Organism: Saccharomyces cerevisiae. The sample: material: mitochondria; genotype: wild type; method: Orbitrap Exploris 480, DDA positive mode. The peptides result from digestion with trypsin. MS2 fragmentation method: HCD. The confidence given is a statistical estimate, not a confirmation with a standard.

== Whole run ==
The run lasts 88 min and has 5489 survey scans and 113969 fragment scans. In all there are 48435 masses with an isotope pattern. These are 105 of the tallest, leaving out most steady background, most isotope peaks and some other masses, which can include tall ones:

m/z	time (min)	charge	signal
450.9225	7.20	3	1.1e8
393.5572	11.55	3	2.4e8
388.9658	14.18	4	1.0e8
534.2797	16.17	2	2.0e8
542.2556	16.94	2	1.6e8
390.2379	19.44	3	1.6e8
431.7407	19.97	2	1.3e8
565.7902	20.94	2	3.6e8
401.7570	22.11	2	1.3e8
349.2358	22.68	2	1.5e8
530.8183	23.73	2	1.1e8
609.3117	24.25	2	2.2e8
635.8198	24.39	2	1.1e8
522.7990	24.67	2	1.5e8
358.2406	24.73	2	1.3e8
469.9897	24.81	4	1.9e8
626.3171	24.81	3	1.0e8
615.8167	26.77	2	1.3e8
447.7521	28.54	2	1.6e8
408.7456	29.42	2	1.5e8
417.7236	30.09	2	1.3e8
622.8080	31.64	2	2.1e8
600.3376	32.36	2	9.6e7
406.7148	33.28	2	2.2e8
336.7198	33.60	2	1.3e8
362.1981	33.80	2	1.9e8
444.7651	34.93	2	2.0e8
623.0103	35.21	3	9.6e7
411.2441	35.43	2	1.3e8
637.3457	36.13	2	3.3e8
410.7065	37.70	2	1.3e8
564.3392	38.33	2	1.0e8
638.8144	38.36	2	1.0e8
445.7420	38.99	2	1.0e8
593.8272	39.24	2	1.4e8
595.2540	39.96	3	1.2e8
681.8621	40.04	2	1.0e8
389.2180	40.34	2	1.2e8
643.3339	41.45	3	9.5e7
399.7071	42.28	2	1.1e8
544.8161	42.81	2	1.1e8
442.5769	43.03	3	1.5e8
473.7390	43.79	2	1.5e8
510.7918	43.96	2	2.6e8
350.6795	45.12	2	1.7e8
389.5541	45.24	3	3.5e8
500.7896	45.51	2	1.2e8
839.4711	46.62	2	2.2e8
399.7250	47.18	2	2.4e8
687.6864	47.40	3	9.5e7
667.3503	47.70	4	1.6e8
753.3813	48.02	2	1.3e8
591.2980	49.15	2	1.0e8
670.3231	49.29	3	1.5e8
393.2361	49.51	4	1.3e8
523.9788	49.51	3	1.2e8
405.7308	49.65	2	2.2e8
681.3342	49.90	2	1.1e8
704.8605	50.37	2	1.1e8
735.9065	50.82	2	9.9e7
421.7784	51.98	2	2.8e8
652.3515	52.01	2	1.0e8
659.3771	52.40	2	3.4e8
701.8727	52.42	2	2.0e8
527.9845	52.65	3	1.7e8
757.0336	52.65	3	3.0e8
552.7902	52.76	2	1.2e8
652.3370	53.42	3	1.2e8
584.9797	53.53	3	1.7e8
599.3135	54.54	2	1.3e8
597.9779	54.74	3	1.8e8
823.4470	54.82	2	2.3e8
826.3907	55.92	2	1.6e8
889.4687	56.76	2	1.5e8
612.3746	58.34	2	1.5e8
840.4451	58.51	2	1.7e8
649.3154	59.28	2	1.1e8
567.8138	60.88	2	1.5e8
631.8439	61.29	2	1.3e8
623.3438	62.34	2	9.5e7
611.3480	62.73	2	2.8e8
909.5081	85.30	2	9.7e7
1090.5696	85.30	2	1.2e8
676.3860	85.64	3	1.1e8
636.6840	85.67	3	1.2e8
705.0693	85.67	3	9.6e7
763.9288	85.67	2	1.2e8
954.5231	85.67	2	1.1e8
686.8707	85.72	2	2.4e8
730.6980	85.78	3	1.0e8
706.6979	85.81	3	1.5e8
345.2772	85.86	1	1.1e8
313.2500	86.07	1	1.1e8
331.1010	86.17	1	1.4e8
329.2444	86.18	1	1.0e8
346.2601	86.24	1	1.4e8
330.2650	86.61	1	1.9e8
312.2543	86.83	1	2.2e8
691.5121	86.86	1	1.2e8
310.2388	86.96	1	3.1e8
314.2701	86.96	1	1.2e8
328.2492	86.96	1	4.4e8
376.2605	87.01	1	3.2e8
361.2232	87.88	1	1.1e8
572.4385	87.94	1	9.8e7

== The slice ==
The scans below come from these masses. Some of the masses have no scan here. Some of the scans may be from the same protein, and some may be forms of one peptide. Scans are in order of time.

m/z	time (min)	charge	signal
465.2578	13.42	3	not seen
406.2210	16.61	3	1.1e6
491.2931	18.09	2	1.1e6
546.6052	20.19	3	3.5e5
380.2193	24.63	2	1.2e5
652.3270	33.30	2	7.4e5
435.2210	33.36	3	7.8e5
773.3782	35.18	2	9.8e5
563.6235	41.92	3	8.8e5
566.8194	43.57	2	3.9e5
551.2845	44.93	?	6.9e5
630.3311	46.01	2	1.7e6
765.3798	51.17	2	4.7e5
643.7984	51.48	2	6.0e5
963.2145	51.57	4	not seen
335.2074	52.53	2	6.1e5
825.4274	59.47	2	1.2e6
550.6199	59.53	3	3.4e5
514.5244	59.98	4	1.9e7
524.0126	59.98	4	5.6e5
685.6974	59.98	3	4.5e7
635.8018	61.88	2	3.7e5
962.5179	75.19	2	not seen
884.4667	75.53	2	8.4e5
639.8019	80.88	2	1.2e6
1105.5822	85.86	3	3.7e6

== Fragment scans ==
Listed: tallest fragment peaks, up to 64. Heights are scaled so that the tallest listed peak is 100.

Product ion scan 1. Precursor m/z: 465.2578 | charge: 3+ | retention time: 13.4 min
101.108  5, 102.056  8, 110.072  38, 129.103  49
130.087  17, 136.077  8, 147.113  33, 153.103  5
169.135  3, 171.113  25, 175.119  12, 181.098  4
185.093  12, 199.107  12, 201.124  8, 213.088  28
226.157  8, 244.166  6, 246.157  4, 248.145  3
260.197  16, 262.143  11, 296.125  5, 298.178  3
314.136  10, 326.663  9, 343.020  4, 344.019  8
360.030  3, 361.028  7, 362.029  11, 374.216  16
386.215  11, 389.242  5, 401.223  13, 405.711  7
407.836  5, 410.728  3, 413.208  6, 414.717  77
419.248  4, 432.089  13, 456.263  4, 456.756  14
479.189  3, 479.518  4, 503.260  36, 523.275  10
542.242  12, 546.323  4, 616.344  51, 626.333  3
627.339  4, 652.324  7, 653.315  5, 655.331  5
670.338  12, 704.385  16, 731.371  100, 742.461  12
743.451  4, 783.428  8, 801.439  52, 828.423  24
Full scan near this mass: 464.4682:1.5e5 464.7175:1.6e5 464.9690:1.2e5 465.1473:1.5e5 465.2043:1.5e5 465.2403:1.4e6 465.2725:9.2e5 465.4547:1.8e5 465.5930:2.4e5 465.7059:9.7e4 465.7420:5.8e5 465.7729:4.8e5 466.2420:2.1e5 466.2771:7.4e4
Assignment: [+43.0058]-RSVHEPVQTGLK (confidence 65%)
From: ATP synthase subunit alpha, mitochondrial (ATP1, P07251), if the peptide is right
Ions assigned: imm(K) 101.108, imm(E) 102.056, imm(H) 110.072, y1-H2O 129.103, y1-NH3 130.087, y1 147.113, y4-NH3(2+) 201.124, y2 260.197, b4(2+) 262.143, b5(2+) 326.663, b3 386.215, b4 523.275, y5 546.323, b5 652.324, b6-H2O 731.371

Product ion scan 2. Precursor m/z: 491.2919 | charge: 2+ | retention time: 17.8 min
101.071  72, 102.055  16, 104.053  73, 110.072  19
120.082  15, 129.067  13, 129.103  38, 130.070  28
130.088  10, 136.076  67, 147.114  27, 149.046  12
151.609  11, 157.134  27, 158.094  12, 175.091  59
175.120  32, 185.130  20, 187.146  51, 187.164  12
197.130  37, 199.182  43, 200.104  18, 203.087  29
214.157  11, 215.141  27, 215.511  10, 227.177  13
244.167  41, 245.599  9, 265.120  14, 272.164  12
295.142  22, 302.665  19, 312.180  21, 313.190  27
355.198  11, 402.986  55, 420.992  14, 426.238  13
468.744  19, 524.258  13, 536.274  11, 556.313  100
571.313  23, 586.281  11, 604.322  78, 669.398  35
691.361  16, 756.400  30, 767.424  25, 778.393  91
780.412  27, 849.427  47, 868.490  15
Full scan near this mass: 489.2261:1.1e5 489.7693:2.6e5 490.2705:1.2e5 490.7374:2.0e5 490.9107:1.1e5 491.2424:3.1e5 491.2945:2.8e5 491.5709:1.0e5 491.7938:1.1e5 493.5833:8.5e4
Assignment: IAQLPSQPK (confidence 99%)
From: Cytochrome B translational activator CBS2 (CBS2, P14905)
Ions assigned: imm(Q) 101.071, y1-H2O 129.103, y1-NH3 130.088, y1 147.114, a2 157.134, b2 185.130, y2 244.167, b3 313.190, y3-NH3 355.198, y8-NH3(2+) 426.238, y5 556.313, y6 669.398, y8 868.490

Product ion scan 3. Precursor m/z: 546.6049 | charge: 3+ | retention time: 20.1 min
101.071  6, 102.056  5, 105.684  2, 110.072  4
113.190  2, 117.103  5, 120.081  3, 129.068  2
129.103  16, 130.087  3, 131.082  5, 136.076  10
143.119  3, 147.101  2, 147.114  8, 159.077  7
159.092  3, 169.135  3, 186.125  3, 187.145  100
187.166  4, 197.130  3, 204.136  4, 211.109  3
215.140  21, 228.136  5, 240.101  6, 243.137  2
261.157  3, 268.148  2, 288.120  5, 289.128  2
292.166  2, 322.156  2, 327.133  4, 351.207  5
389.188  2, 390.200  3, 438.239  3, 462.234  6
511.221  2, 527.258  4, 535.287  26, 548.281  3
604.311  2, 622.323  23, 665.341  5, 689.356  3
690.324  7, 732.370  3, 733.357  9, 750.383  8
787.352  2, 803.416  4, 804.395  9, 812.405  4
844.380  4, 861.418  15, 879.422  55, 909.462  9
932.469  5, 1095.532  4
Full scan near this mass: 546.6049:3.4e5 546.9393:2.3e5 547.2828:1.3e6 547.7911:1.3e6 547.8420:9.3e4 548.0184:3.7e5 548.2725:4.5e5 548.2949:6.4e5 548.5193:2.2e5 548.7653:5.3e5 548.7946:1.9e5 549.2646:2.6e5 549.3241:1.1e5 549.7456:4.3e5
Assignment: VQEWYKDQVSNNK (confidence 99%)
From: Early meiotic induction protein 1 (EMI1, Q04406)
Ions assigned: imm(Q) 101.071, imm(E) 102.056, y1-H2O 129.103, y1-NH3 130.087, y2(2+) 131.082, imm(Y) 136.076, y1 147.114, imm(W) 159.092, b2-NH3 211.109, b2 228.136, y2 261.157, y4 462.234, y9(2+) 548.281, y6 689.356, y7-NH3 787.352, y7 804.395, y8 932.469, y9 1095.532
Probable co-eluting peptide: TIEQSPSFGK, 2+, precursor 547.28. Ions: y2 204.136, b2 215.140, y3 351.207, y4 438.239, y5 535.287, y6 622.323, y7 750.383, y8 879.422

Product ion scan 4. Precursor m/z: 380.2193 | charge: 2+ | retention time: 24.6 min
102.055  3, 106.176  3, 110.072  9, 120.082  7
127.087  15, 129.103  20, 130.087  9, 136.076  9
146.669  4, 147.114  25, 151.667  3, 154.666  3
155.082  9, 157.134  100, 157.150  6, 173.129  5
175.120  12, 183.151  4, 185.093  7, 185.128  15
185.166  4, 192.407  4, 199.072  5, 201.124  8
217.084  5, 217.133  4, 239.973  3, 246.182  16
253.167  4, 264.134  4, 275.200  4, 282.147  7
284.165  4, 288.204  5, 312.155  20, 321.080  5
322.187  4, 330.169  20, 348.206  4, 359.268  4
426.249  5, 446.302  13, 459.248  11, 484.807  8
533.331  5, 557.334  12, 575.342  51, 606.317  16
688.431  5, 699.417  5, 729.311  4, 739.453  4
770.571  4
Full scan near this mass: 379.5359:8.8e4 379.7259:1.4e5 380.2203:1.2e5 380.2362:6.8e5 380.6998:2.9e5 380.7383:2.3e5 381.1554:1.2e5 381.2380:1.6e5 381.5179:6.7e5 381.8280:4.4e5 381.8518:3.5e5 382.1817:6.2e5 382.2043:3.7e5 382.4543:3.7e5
Assignment: no reliable match

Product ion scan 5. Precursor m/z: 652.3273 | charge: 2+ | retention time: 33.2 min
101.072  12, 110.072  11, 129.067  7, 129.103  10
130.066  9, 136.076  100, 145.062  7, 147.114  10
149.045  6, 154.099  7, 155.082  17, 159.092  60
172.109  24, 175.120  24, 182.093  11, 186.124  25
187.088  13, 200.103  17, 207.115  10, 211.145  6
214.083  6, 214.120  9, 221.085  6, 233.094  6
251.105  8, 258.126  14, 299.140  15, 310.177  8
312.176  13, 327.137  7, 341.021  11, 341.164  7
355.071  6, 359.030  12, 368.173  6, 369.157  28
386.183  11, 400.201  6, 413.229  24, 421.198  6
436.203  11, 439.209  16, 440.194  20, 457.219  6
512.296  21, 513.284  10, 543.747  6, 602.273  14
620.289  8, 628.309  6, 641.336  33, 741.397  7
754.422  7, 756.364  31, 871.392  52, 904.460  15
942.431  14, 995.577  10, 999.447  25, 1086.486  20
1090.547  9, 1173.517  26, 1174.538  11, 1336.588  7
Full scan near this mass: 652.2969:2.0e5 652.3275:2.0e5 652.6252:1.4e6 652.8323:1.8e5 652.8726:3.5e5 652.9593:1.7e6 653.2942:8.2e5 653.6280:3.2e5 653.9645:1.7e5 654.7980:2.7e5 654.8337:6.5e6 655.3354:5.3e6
Assignment: NVWYIDGAHTK (confidence 99%)
From: Folylpolyglutamate synthase (MET7, Q08645)
Ions assigned: imm(H) 110.072, y1-H2O 129.103, imm(Y) 136.076, y1 147.114, imm(W) 159.092, a2 186.124, b2 214.120, b3 400.201, y5 513.284, y6 628.309, y7 741.397, y8 904.460, y9 1090.547
Probable co-eluting peptide: QAWAYYSSGANDEVTHR, 3+, precursor 652.30. Ions: y1 175.120, b2 200.103, b3 386.183, y3 413.229, b4 457.219, y4 512.296, b5 620.289, y6 756.364

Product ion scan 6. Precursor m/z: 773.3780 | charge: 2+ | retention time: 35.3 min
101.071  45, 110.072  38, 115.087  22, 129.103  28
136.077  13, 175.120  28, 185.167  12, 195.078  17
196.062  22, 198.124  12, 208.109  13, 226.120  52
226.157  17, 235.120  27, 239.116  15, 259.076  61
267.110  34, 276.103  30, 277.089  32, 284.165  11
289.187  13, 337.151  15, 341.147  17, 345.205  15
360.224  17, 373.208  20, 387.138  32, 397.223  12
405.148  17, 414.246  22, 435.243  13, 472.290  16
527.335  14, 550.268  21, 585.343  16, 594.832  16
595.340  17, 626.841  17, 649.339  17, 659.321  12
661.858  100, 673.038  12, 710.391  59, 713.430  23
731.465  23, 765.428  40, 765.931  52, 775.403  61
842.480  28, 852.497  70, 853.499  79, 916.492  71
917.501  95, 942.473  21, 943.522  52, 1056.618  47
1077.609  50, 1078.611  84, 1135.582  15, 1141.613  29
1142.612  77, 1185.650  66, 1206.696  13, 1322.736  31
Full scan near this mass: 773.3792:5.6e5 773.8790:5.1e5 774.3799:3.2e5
Assignment: EM[+15.9949]QPQPGLVDIM[+15.9949]R (confidence 99%)
From: Uncharacterized hydrolase YOR131C (YOR131C, Q12486)
Ions assigned: imm(Q) 101.071, y1 175.120, b2-H2O 259.076, b2 277.089, b3-CH4SO 341.147, y6-NH3(2+) 373.208, b3-H2O 387.138, b3 405.148, y3 435.243, y4 550.268, y5-CH4SO 585.343, y5 649.339, y8-CH4SO 852.497, y8 916.492, y10-CH4SO 1077.609, y10 1141.613

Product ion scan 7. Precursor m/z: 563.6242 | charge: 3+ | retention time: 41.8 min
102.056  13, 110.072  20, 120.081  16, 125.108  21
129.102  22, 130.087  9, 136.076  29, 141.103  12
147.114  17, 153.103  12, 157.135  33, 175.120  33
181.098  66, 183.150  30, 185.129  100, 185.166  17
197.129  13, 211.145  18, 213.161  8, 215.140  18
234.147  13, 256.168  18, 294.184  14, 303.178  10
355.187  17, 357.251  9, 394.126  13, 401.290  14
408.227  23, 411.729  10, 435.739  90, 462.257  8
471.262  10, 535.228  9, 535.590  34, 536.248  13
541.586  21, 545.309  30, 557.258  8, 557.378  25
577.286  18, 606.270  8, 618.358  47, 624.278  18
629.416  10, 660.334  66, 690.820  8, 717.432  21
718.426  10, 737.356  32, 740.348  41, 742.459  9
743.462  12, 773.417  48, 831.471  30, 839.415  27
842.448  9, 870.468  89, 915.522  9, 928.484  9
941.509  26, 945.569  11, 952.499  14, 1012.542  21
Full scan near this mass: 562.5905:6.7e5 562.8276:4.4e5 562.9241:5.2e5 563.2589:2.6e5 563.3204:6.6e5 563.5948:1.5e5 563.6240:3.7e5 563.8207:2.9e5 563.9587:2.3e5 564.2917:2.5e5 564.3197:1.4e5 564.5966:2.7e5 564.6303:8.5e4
Assignment: DN[+0.9840]GKHALIVYDDLSK (confidence 95%)
From: ATP synthase subunit alpha, mitochondrial (ATP1, P07251)
Ions assigned: imm(H) 110.072, y1-H2O 129.102, y1-NH3 130.087, imm(Y) 136.076, y1 147.114, y2 234.147, y4 462.257, b5-H2O 535.228, y5 577.286, b6-H2O 606.270, b6 624.278, b7 737.356, y6 740.348, y7 839.415, y8 952.499

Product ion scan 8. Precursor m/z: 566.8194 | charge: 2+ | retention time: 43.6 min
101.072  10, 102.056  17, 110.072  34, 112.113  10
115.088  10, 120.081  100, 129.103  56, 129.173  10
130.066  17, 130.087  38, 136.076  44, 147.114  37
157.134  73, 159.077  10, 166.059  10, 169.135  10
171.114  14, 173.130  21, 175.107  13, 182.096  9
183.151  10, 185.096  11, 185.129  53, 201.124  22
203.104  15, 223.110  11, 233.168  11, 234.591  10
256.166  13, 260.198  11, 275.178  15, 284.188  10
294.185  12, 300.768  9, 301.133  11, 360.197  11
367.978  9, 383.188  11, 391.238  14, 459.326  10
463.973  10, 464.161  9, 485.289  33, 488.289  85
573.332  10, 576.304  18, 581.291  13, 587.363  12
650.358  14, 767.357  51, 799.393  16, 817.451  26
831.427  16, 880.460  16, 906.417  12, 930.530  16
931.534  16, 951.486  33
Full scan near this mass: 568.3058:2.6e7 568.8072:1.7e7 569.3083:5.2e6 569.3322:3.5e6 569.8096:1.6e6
Assignment: TTLTEVPPFK (confidence 99%)
From: Folylpolyglutamate synthase (MET7, Q08645)
Ions assigned: imm(E) 102.056, imm(F) 120.081, y1-H2O 129.103, y1-NH3 130.087, y1 147.114, a2 175.107, b2-H2O 185.096, b2 203.104, y2 294.185, y3 391.238, y4 488.289, y5 587.363, y7 817.451, y8 930.530, y8 iso1 931.534

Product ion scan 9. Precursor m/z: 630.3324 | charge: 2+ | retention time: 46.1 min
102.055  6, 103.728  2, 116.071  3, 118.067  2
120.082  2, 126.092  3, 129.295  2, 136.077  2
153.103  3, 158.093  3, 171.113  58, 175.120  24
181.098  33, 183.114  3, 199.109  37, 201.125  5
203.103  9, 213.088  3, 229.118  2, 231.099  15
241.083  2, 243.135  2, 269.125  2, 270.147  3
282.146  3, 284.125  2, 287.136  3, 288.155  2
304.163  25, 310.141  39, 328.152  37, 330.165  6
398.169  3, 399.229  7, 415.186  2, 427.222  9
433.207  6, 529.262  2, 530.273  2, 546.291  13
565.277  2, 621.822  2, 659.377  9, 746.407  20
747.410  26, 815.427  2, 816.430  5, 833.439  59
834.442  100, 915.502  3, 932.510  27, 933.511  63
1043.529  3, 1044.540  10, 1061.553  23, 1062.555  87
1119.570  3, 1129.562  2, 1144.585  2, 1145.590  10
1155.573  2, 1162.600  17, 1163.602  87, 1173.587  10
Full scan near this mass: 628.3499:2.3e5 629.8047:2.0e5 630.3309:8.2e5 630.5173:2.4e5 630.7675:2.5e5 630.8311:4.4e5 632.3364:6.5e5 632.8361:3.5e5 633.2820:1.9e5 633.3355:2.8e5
Assignment: PTEVSSILEER (confidence 99%)
From: ATP synthase subunit alpha, mitochondrial (ATP1, P07251)
Ions assigned: imm(E) 102.055, y1-NH3 158.093, a2 171.113, y1 175.120, b2-H2O 181.098, internal SI-H2O 183.114, b2 199.109, internal SI 201.125, internal TE-CO 203.103, internal TE-H2O 213.088, internal EV 229.118, internal TE 231.099, internal LE 243.135, internal SSI-H2O 270.147, y2-NH3 287.136, internal SSI 288.155, y2 304.163, b3-H2O 310.141, b3 328.152, internal TEV 330.165, a4 399.229, b4 427.222, y3 433.207, y4-NH3 529.262, y4 546.291, precursor-NH3(2+) 621.822, y5 659.377, y6 746.407, y7-H2O 815.427, y7 833.439, y8 932.510, y9 1061.553, y10-H2O 1144.585, y10 1162.600

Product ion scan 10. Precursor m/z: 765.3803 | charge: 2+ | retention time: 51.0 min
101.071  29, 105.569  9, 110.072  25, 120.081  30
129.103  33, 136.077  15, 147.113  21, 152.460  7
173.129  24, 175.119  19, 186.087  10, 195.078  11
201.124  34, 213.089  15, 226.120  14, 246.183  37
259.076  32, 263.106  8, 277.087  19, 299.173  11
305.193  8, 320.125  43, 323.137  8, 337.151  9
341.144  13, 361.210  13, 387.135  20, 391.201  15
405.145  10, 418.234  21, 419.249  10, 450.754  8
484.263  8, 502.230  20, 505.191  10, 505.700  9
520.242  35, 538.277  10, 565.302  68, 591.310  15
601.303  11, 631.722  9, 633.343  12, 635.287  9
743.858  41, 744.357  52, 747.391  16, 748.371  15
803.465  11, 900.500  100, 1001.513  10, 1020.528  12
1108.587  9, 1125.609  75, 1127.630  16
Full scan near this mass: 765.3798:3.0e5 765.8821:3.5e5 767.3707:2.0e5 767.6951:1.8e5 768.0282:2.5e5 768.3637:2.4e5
Against scan 6, the neutral mass is about 16.00 Da lighter. The peaks in common include scan 6's b2, b3 and y1. Moved by the same mass: scan 6's y3 to 419.249, y5 to 633.343, y8 to 900.500, y10 to 1125.609.
Assignment: EM[+15.9949]QPQPGLVDIMR (confidence 99%)
From: Uncharacterized hydrolase YOR131C (YOR131C, Q12486)
Ions assigned: imm(Q) 101.071, y1 175.119, b2-CH4SO 213.089, b2-H2O 259.076, b2 277.087, b3-CH4SO 341.144, b3-H2O 387.135, b3 405.145, y3 419.249, y8(2+) 450.754, y5 633.343, y8 900.500, y10-NH3 1108.587, y10 1125.609

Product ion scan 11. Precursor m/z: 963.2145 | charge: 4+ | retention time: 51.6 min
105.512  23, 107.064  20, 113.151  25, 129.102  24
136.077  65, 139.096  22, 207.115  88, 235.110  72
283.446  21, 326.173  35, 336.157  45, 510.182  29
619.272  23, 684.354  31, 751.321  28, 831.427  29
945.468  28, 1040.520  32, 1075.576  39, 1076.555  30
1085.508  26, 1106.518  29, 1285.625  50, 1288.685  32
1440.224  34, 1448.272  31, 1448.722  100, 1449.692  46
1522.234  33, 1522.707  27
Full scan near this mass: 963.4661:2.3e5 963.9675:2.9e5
Assignment: unidentified

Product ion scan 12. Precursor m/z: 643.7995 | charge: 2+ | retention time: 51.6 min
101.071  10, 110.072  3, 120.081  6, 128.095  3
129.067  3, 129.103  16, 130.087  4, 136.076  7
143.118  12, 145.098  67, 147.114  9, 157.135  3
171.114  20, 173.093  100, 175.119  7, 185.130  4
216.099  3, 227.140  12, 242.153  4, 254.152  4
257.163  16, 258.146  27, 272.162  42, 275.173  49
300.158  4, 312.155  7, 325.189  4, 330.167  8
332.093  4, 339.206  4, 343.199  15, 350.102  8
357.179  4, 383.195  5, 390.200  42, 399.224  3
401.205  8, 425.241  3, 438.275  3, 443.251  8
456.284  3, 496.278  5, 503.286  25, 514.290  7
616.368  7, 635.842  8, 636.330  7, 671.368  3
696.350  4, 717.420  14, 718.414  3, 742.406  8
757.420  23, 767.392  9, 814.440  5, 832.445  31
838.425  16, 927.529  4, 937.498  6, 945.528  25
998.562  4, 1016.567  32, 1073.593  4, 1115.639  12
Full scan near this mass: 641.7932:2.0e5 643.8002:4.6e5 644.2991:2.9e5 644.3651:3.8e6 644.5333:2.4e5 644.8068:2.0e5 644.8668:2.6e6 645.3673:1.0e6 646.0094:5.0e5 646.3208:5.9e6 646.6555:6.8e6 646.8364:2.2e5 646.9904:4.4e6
Assignment: DSM[+15.9949]VAASTWFR (confidence 90%)
From: Folylpolyglutamate synthase (MET7, Q08645)
Ions assigned: imm(F) 120.081, y1 175.119, b3-H2O 332.093, b3 350.102, y5 696.350, y6 767.392, y7 838.425, y8 937.498

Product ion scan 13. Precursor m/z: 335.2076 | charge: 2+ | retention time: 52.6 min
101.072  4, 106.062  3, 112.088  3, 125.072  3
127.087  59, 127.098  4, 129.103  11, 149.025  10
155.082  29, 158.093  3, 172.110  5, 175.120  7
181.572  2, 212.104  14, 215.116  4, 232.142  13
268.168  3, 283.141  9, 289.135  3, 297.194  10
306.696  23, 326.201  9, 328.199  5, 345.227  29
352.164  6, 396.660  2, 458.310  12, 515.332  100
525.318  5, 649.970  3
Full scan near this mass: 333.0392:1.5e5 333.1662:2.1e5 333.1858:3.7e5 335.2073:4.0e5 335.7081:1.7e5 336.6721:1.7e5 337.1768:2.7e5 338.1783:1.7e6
Assignment: GPGLLGR (confidence 99%)
From: ATP synthase subunit alpha, mitochondrial (ATP1, P07251)
Ions assigned: imm(R-NH3) 112.088, a2 127.087, b2 155.082, y1-NH3 158.093, y1 175.120, b3 212.104, y2-NH3 215.116, y2 232.142, internal PGL 268.168, y6(2+) 306.696, precursor-H2O(2+) 326.201, y3-NH3 328.199, y3 345.227, y4 458.310, y5 515.332

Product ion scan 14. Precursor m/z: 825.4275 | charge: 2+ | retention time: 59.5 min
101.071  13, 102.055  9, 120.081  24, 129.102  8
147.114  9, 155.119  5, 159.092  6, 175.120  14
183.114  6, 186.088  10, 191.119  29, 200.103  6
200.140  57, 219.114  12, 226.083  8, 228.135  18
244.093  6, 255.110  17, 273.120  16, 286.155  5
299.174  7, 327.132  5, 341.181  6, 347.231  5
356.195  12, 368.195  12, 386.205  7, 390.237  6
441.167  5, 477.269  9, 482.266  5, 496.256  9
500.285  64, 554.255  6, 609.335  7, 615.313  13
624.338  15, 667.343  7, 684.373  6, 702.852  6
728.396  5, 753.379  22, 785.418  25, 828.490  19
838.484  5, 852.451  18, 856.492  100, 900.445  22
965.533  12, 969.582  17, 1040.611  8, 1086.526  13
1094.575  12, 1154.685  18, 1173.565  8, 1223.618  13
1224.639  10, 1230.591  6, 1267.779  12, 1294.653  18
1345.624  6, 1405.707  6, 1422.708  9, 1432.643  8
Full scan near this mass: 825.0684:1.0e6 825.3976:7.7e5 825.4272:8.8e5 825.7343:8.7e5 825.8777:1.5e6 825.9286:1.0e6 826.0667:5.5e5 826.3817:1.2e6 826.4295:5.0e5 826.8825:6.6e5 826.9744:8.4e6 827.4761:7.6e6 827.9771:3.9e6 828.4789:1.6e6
Assignment: NIQAEELVEFSSGVK (confidence 99%)
From: ATP synthase subunit alpha, mitochondrial (ATP1, P07251)
Ions assigned: imm(Q) 101.071, imm(E) 102.055, imm(F) 120.081, y1-H2O 129.102, y1 147.114, a2 200.140, b2 228.135, b3 356.195, y4 390.237, y5 477.269, y6 624.338, y13-H2O(2+) 702.852, y7 753.379, y8 852.451, y9 965.533, y10 1094.575, y11 1223.618, y12 1294.653, y13 1422.708

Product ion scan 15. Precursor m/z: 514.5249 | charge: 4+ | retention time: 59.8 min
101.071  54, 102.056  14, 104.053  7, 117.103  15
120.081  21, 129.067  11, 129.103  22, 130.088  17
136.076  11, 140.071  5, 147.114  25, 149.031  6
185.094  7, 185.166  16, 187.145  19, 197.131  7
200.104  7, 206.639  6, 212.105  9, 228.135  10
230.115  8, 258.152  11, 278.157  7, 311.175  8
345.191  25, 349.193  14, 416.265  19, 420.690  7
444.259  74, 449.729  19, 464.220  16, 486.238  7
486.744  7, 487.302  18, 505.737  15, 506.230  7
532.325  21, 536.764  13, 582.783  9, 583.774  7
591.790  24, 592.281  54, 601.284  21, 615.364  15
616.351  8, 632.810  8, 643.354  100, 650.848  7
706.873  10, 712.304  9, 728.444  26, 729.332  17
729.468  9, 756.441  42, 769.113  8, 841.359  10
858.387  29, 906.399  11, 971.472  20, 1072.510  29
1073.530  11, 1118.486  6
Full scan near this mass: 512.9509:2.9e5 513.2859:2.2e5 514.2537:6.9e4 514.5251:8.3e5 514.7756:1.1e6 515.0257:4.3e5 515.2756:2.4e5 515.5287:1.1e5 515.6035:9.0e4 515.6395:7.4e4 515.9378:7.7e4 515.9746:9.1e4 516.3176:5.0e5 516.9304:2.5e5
Assignment: RSTVAQLVQTLEQHDAMK (confidence 99%)
From: ATP synthase subunit alpha, mitochondrial (ATP1, P07251)
Ions assigned: imm(Q) 101.071, imm(E) 102.056, imm(M) 104.053, y1-H2O 129.103, y1-NH3 130.088, y1 147.114, internal AQ 200.104, internal QT-H2O 212.105, internal VQ 228.135, internal QT 230.115, b5(2+) 258.152, y2 278.157, b3 345.191, y3 349.193, a4 416.265, y7-H2O(2+) 420.690, b4 444.259, y4 464.220, y8(2+) 486.238, y8(2+) iso1 486.744, y9(2+) 536.764, y10-H2O(2+) 591.790, y10-NH3(2+) 592.281, y5 601.284, a6 615.364, b6 643.354, y12(2+) 706.873, y6-NH3 712.304, a7 728.444, y6 729.332, b7 756.441, y7-NH3 841.359, y7 858.387, y8 971.472, y9 1072.510

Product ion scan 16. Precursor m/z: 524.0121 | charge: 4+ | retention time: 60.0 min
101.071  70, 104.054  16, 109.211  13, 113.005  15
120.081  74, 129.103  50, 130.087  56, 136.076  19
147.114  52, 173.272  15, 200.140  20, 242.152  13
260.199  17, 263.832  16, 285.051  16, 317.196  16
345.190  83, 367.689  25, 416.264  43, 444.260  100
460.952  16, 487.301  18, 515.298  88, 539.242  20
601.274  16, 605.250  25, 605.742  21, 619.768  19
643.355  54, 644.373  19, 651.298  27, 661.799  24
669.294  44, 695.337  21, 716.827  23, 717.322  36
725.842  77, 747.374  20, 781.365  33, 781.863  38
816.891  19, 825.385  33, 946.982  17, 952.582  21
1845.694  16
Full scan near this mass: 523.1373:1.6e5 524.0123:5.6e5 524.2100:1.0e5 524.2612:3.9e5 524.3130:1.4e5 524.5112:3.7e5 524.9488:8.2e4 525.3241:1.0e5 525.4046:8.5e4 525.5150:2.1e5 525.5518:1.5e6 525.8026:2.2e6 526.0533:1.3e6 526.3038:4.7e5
Assignment: RSTVAQLVQTLEQHDAMK and a calcium ion in place of two protons (+37.947 Da), position not fixed by the fragments (confidence 40%)
From: ATP synthase subunit alpha, mitochondrial (ATP1, P07251), if the peptide is right
Ions assigned: imm(Q) 101.071, imm(M) 104.054, y1-H2O 129.103, y1-NH3 130.087, y1 147.114, internal QL 242.152, a3 317.196, b3 345.190, a4 416.264, b4 444.260, a5 487.301, b5 515.298, y5 601.274, y10(2+) 619.768, b6 643.355, y11(2+) 669.294, y12-H2O(2+) 716.827, y12-NH3(2+) 717.322, y12(2+) 725.842, y13-NH3(2+) 781.365, y13-NH3(2+) iso1 781.863, y14(2+) 825.385

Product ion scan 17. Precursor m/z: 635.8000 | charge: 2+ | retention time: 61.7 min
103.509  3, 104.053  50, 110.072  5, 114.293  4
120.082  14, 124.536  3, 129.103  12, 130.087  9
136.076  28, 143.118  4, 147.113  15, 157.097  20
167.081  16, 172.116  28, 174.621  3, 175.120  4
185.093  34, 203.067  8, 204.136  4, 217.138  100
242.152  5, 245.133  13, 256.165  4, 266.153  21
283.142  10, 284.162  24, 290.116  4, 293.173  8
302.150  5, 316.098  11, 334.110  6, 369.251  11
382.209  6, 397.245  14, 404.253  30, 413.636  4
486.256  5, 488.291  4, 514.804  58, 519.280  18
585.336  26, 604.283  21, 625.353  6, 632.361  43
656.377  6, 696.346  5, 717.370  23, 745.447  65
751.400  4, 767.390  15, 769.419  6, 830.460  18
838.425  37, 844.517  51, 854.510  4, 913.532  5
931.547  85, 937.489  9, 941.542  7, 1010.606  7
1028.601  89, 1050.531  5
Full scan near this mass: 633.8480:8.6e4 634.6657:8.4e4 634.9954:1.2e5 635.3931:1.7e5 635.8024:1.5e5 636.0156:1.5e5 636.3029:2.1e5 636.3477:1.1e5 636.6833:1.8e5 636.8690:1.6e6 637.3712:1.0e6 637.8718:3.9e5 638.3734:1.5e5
Against scan 12, this peptide measures about 16.00 Da lighter. The peaks in common include scan 12's y1, y5, y6, y7 and y8. Shifted by that mass: scan 12's b3 to 334.110.
Assignment: DSMVAASTWFR (confidence 90%)
From: Folylpolyglutamate synthase (MET7, Q08645)
Ions assigned: imm(M) 104.053, imm(F) 120.082, y1 175.120, b2 203.067, b3-H2O 316.098, b3 334.110, y5 696.346, y6 767.390, y7 838.425, y8 937.489, y9-H2O 1050.531

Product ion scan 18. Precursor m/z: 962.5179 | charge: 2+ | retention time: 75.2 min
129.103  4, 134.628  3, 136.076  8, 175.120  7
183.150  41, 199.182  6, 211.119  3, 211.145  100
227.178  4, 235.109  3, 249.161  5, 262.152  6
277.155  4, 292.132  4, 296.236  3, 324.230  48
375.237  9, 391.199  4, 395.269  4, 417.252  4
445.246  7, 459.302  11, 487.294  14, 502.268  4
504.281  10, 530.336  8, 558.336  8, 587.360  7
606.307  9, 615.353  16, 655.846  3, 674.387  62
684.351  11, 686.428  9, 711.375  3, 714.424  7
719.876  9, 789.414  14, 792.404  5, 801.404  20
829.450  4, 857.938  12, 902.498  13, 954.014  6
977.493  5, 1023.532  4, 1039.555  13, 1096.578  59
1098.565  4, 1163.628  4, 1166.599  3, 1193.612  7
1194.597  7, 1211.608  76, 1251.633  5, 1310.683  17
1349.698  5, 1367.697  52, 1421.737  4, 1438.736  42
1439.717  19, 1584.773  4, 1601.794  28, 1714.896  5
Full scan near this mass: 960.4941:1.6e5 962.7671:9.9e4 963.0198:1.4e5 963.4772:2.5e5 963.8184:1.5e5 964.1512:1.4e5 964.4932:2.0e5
Assignment: PLIYAGVNGHLDGIELSR (confidence 99%)
From: ATP synthase subunit alpha, mitochondrial (ATP1, P07251)
Ions assigned: imm(Y) 136.076, y1 175.120, a2 183.150, internal LI-CO 199.182, b2 211.145, internal LI 227.178, internal YA 235.109, internal IY-CO 249.161, y2 262.152, internal IY 277.155, internal YAG 292.132, a3 296.236, b3 324.230, y3 375.237, internal YAGV 391.199, a4 459.302, b4 487.294, y4 504.281, a5 530.336, b5 558.336, a6 587.360, b6 615.353, y6 674.387, a7 686.428, b7 714.424, y7 789.414, y15-NH3(2+) 792.404, y8 902.498, precursor-NH3(2+) 954.014, y9 1039.555, y10 1096.578, y13-NH3 1349.698

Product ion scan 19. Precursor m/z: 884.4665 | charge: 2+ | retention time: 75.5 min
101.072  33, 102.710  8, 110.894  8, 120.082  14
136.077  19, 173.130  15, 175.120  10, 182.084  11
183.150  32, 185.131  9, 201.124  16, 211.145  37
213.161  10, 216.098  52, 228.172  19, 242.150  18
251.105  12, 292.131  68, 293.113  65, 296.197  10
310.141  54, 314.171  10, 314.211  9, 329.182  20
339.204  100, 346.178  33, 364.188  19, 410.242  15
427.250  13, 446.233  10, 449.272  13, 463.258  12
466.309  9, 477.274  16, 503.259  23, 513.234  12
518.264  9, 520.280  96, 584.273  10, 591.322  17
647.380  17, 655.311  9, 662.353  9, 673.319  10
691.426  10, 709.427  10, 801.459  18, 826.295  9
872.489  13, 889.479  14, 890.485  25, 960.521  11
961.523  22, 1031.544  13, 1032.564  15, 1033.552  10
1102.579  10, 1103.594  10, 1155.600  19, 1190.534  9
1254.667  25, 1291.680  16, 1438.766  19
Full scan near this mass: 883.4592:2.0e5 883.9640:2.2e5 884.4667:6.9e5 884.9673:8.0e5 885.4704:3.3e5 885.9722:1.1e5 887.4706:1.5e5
Assignment: YSIIVAATASEAAPLQY (confidence 99%)
From: ATP synthase subunit alpha, mitochondrial (ATP1, P07251)
Ions assigned: imm(Q) 101.072, imm(Y) 136.077, y1 182.084, internal VAA 242.150, b2 251.105, y2-H2O 292.131, y2-NH3 293.113, internal SII-H2O 296.197, y2 310.141, internal SII 314.211, internal PLQ 339.204, b3-H2O 346.178, b3 364.188, internal APLQ 410.242, b4 477.274, y4-NH3 503.259, y4 520.280, y5 591.322, b6 647.380, y6 662.353, b8-H2O 801.459, b9-H2O 872.489, y13 1291.680

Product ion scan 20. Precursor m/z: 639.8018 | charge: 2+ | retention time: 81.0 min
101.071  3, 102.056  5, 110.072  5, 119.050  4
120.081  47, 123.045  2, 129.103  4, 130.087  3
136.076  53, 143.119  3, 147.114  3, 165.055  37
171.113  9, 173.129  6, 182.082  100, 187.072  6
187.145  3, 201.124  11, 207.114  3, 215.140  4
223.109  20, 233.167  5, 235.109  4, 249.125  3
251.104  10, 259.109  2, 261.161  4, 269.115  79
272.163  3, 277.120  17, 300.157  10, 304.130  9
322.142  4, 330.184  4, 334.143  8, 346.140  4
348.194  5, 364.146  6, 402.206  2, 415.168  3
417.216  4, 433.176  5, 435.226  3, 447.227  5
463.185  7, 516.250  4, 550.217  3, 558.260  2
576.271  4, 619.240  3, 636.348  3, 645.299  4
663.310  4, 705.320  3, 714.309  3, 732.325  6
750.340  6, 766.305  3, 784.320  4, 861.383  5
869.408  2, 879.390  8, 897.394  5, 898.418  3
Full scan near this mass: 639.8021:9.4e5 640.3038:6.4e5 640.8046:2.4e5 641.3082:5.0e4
Assignment: IGEFESSFLSY (confidence 99%)
From: ATP synthase subunit alpha, mitochondrial (ATP1, P07251)
Ions assigned: imm(E) 102.056, imm(F) 120.081, imm(Y) 136.076, a2 143.119, b2 171.113, internal LS-CO 173.129, y1 182.082, internal GE 187.072, internal LS 201.124, internal SF-CO 207.114, internal FL-CO 233.167, internal SF 235.109, internal EF-CO 249.125, y2-H2O 251.104, internal EF-H2O 259.109, internal FL 261.161, y2 269.115, a3 272.163, internal EF 277.120, b3 300.157, internal SSF-H2O 304.130, internal SSF 322.142, internal SFL-H2O 330.184, internal GEF 334.143, internal SFL 348.194, internal SSFL 435.226, b4 447.227, internal GEFE 463.185, b5-H2O 558.260, b5 576.271, b6-H2O 645.299, b6 663.310, b7-H2O 732.325, b7 750.340, a8 869.408, b8-H2O 879.390, b8 897.394

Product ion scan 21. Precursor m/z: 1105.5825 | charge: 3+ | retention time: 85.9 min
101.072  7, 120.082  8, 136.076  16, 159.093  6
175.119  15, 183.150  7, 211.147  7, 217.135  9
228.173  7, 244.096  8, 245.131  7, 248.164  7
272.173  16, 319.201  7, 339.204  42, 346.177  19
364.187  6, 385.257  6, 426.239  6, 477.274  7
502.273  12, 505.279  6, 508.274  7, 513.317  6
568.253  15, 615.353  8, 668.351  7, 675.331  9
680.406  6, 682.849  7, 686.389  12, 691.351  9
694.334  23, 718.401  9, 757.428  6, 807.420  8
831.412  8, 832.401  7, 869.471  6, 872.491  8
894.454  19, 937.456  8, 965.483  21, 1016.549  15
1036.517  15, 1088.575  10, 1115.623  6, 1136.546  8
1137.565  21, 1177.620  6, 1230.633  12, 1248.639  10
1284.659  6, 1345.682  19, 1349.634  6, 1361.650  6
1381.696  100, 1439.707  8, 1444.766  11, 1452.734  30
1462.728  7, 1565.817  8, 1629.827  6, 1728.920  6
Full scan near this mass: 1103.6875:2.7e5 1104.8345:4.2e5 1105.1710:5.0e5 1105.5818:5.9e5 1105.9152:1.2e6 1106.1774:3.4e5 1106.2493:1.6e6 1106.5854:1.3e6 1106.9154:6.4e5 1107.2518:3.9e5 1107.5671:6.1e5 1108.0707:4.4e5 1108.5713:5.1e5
Assignment: YSIIVAATASEAAPLQYLAPFTAASIGEWFR (confidence 99%)
From: ATP synthase subunit alpha, mitochondrial (ATP1, P07251)
Ions assigned: imm(Q) 101.072, imm(F) 120.082, imm(Y) 136.076, imm(W) 159.093, y1 175.119, internal PL-CO 183.150, internal PL 211.147, internal PF-CO 217.135, internal PF 245.131, internal PLQ 339.204, b3-H2O 346.177, b3 364.187, b4 477.274, y3 508.274, internal PLQYL 615.353, internal PLQYLA 686.389, y12(2+) 691.351, y5 694.334, b7 718.401, y6 807.420, b9-H2O 872.491, y7 894.454, y8 965.483, y9 1036.517, b11-H2O 1088.575, y10 1137.565, b12 1177.620, b13-H2O 1230.633, b13 1248.639, y11 1284.659, b14 1345.682, y12 1381.696, y13 1452.734, y14 1565.817

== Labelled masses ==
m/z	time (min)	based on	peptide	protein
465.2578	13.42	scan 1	[+43.0058]-RSVHEPVQTGLK (uncertain)	ATP1, if the peptide is right
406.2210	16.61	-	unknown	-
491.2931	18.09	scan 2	IAQLPSQPK	CBS2
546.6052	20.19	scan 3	VQEWYKDQVSNNK	EMI1
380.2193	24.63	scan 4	unknown	-
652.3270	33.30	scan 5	NVWYIDGAHTK	MET7
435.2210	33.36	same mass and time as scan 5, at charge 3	NVWYIDGAHTK	MET7
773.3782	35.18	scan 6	EM[+15.9949]QPQPGLVDIM[+15.9949]R	YOR131C
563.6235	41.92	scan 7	DN[+0.9840]GKHALIVYDDLSK	ATP1
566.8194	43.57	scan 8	TTLTEVPPFK	MET7
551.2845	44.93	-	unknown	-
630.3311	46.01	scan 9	PTEVSSILEER	ATP1
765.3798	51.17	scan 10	EM[+15.9949]QPQPGLVDIMR	YOR131C
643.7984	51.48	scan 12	DSM[+15.9949]VAASTWFR	MET7
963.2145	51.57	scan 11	unknown	-
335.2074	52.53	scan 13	GPGLLGR	ATP1
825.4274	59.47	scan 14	NIQAEELVEFSSGVK	ATP1
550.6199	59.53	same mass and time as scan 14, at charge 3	NIQAEELVEFSSGVK	ATP1
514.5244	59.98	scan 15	RSTVAQLVQTLEQHDAMK	ATP1
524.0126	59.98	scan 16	RSTVAQLVQTLEQHDAMK, carrying a calcium ion in place of two protons (+37.947 Da) at an undetermined site (only a guess)	ATP1, if the peptide is right
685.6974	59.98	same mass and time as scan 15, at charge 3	RSTVAQLVQTLEQHDAMK	ATP1
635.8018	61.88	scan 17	DSMVAASTWFR	MET7
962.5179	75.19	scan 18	PLIYAGVNGHLDGIELSR	ATP1
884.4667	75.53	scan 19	YSIIVAATASEAAPLQY	ATP1
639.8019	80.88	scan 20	IGEFESSFLSY	ATP1
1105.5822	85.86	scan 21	YSIIVAATASEAAPLQYLAPFTAASIGEWFR	ATP1

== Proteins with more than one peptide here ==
- Scans 5, 8, 12 and 17: 3 peptides of Folylpolyglutamate synthase (MET7, Q08645). These scans cover residues 310-319 and 391-412 of its 548 residues.
- Scans 7, 9, 13, 14, 15, 18, 19, 20 and 21: 9 peptides of ATP synthase subunit alpha, mitochondrial (ATP1, P07251). These scans cover residues 42-52, 83-97, 137-143, 247-310 and 480-508 of its 545 residues. Scans 1 and 16 may belong here too.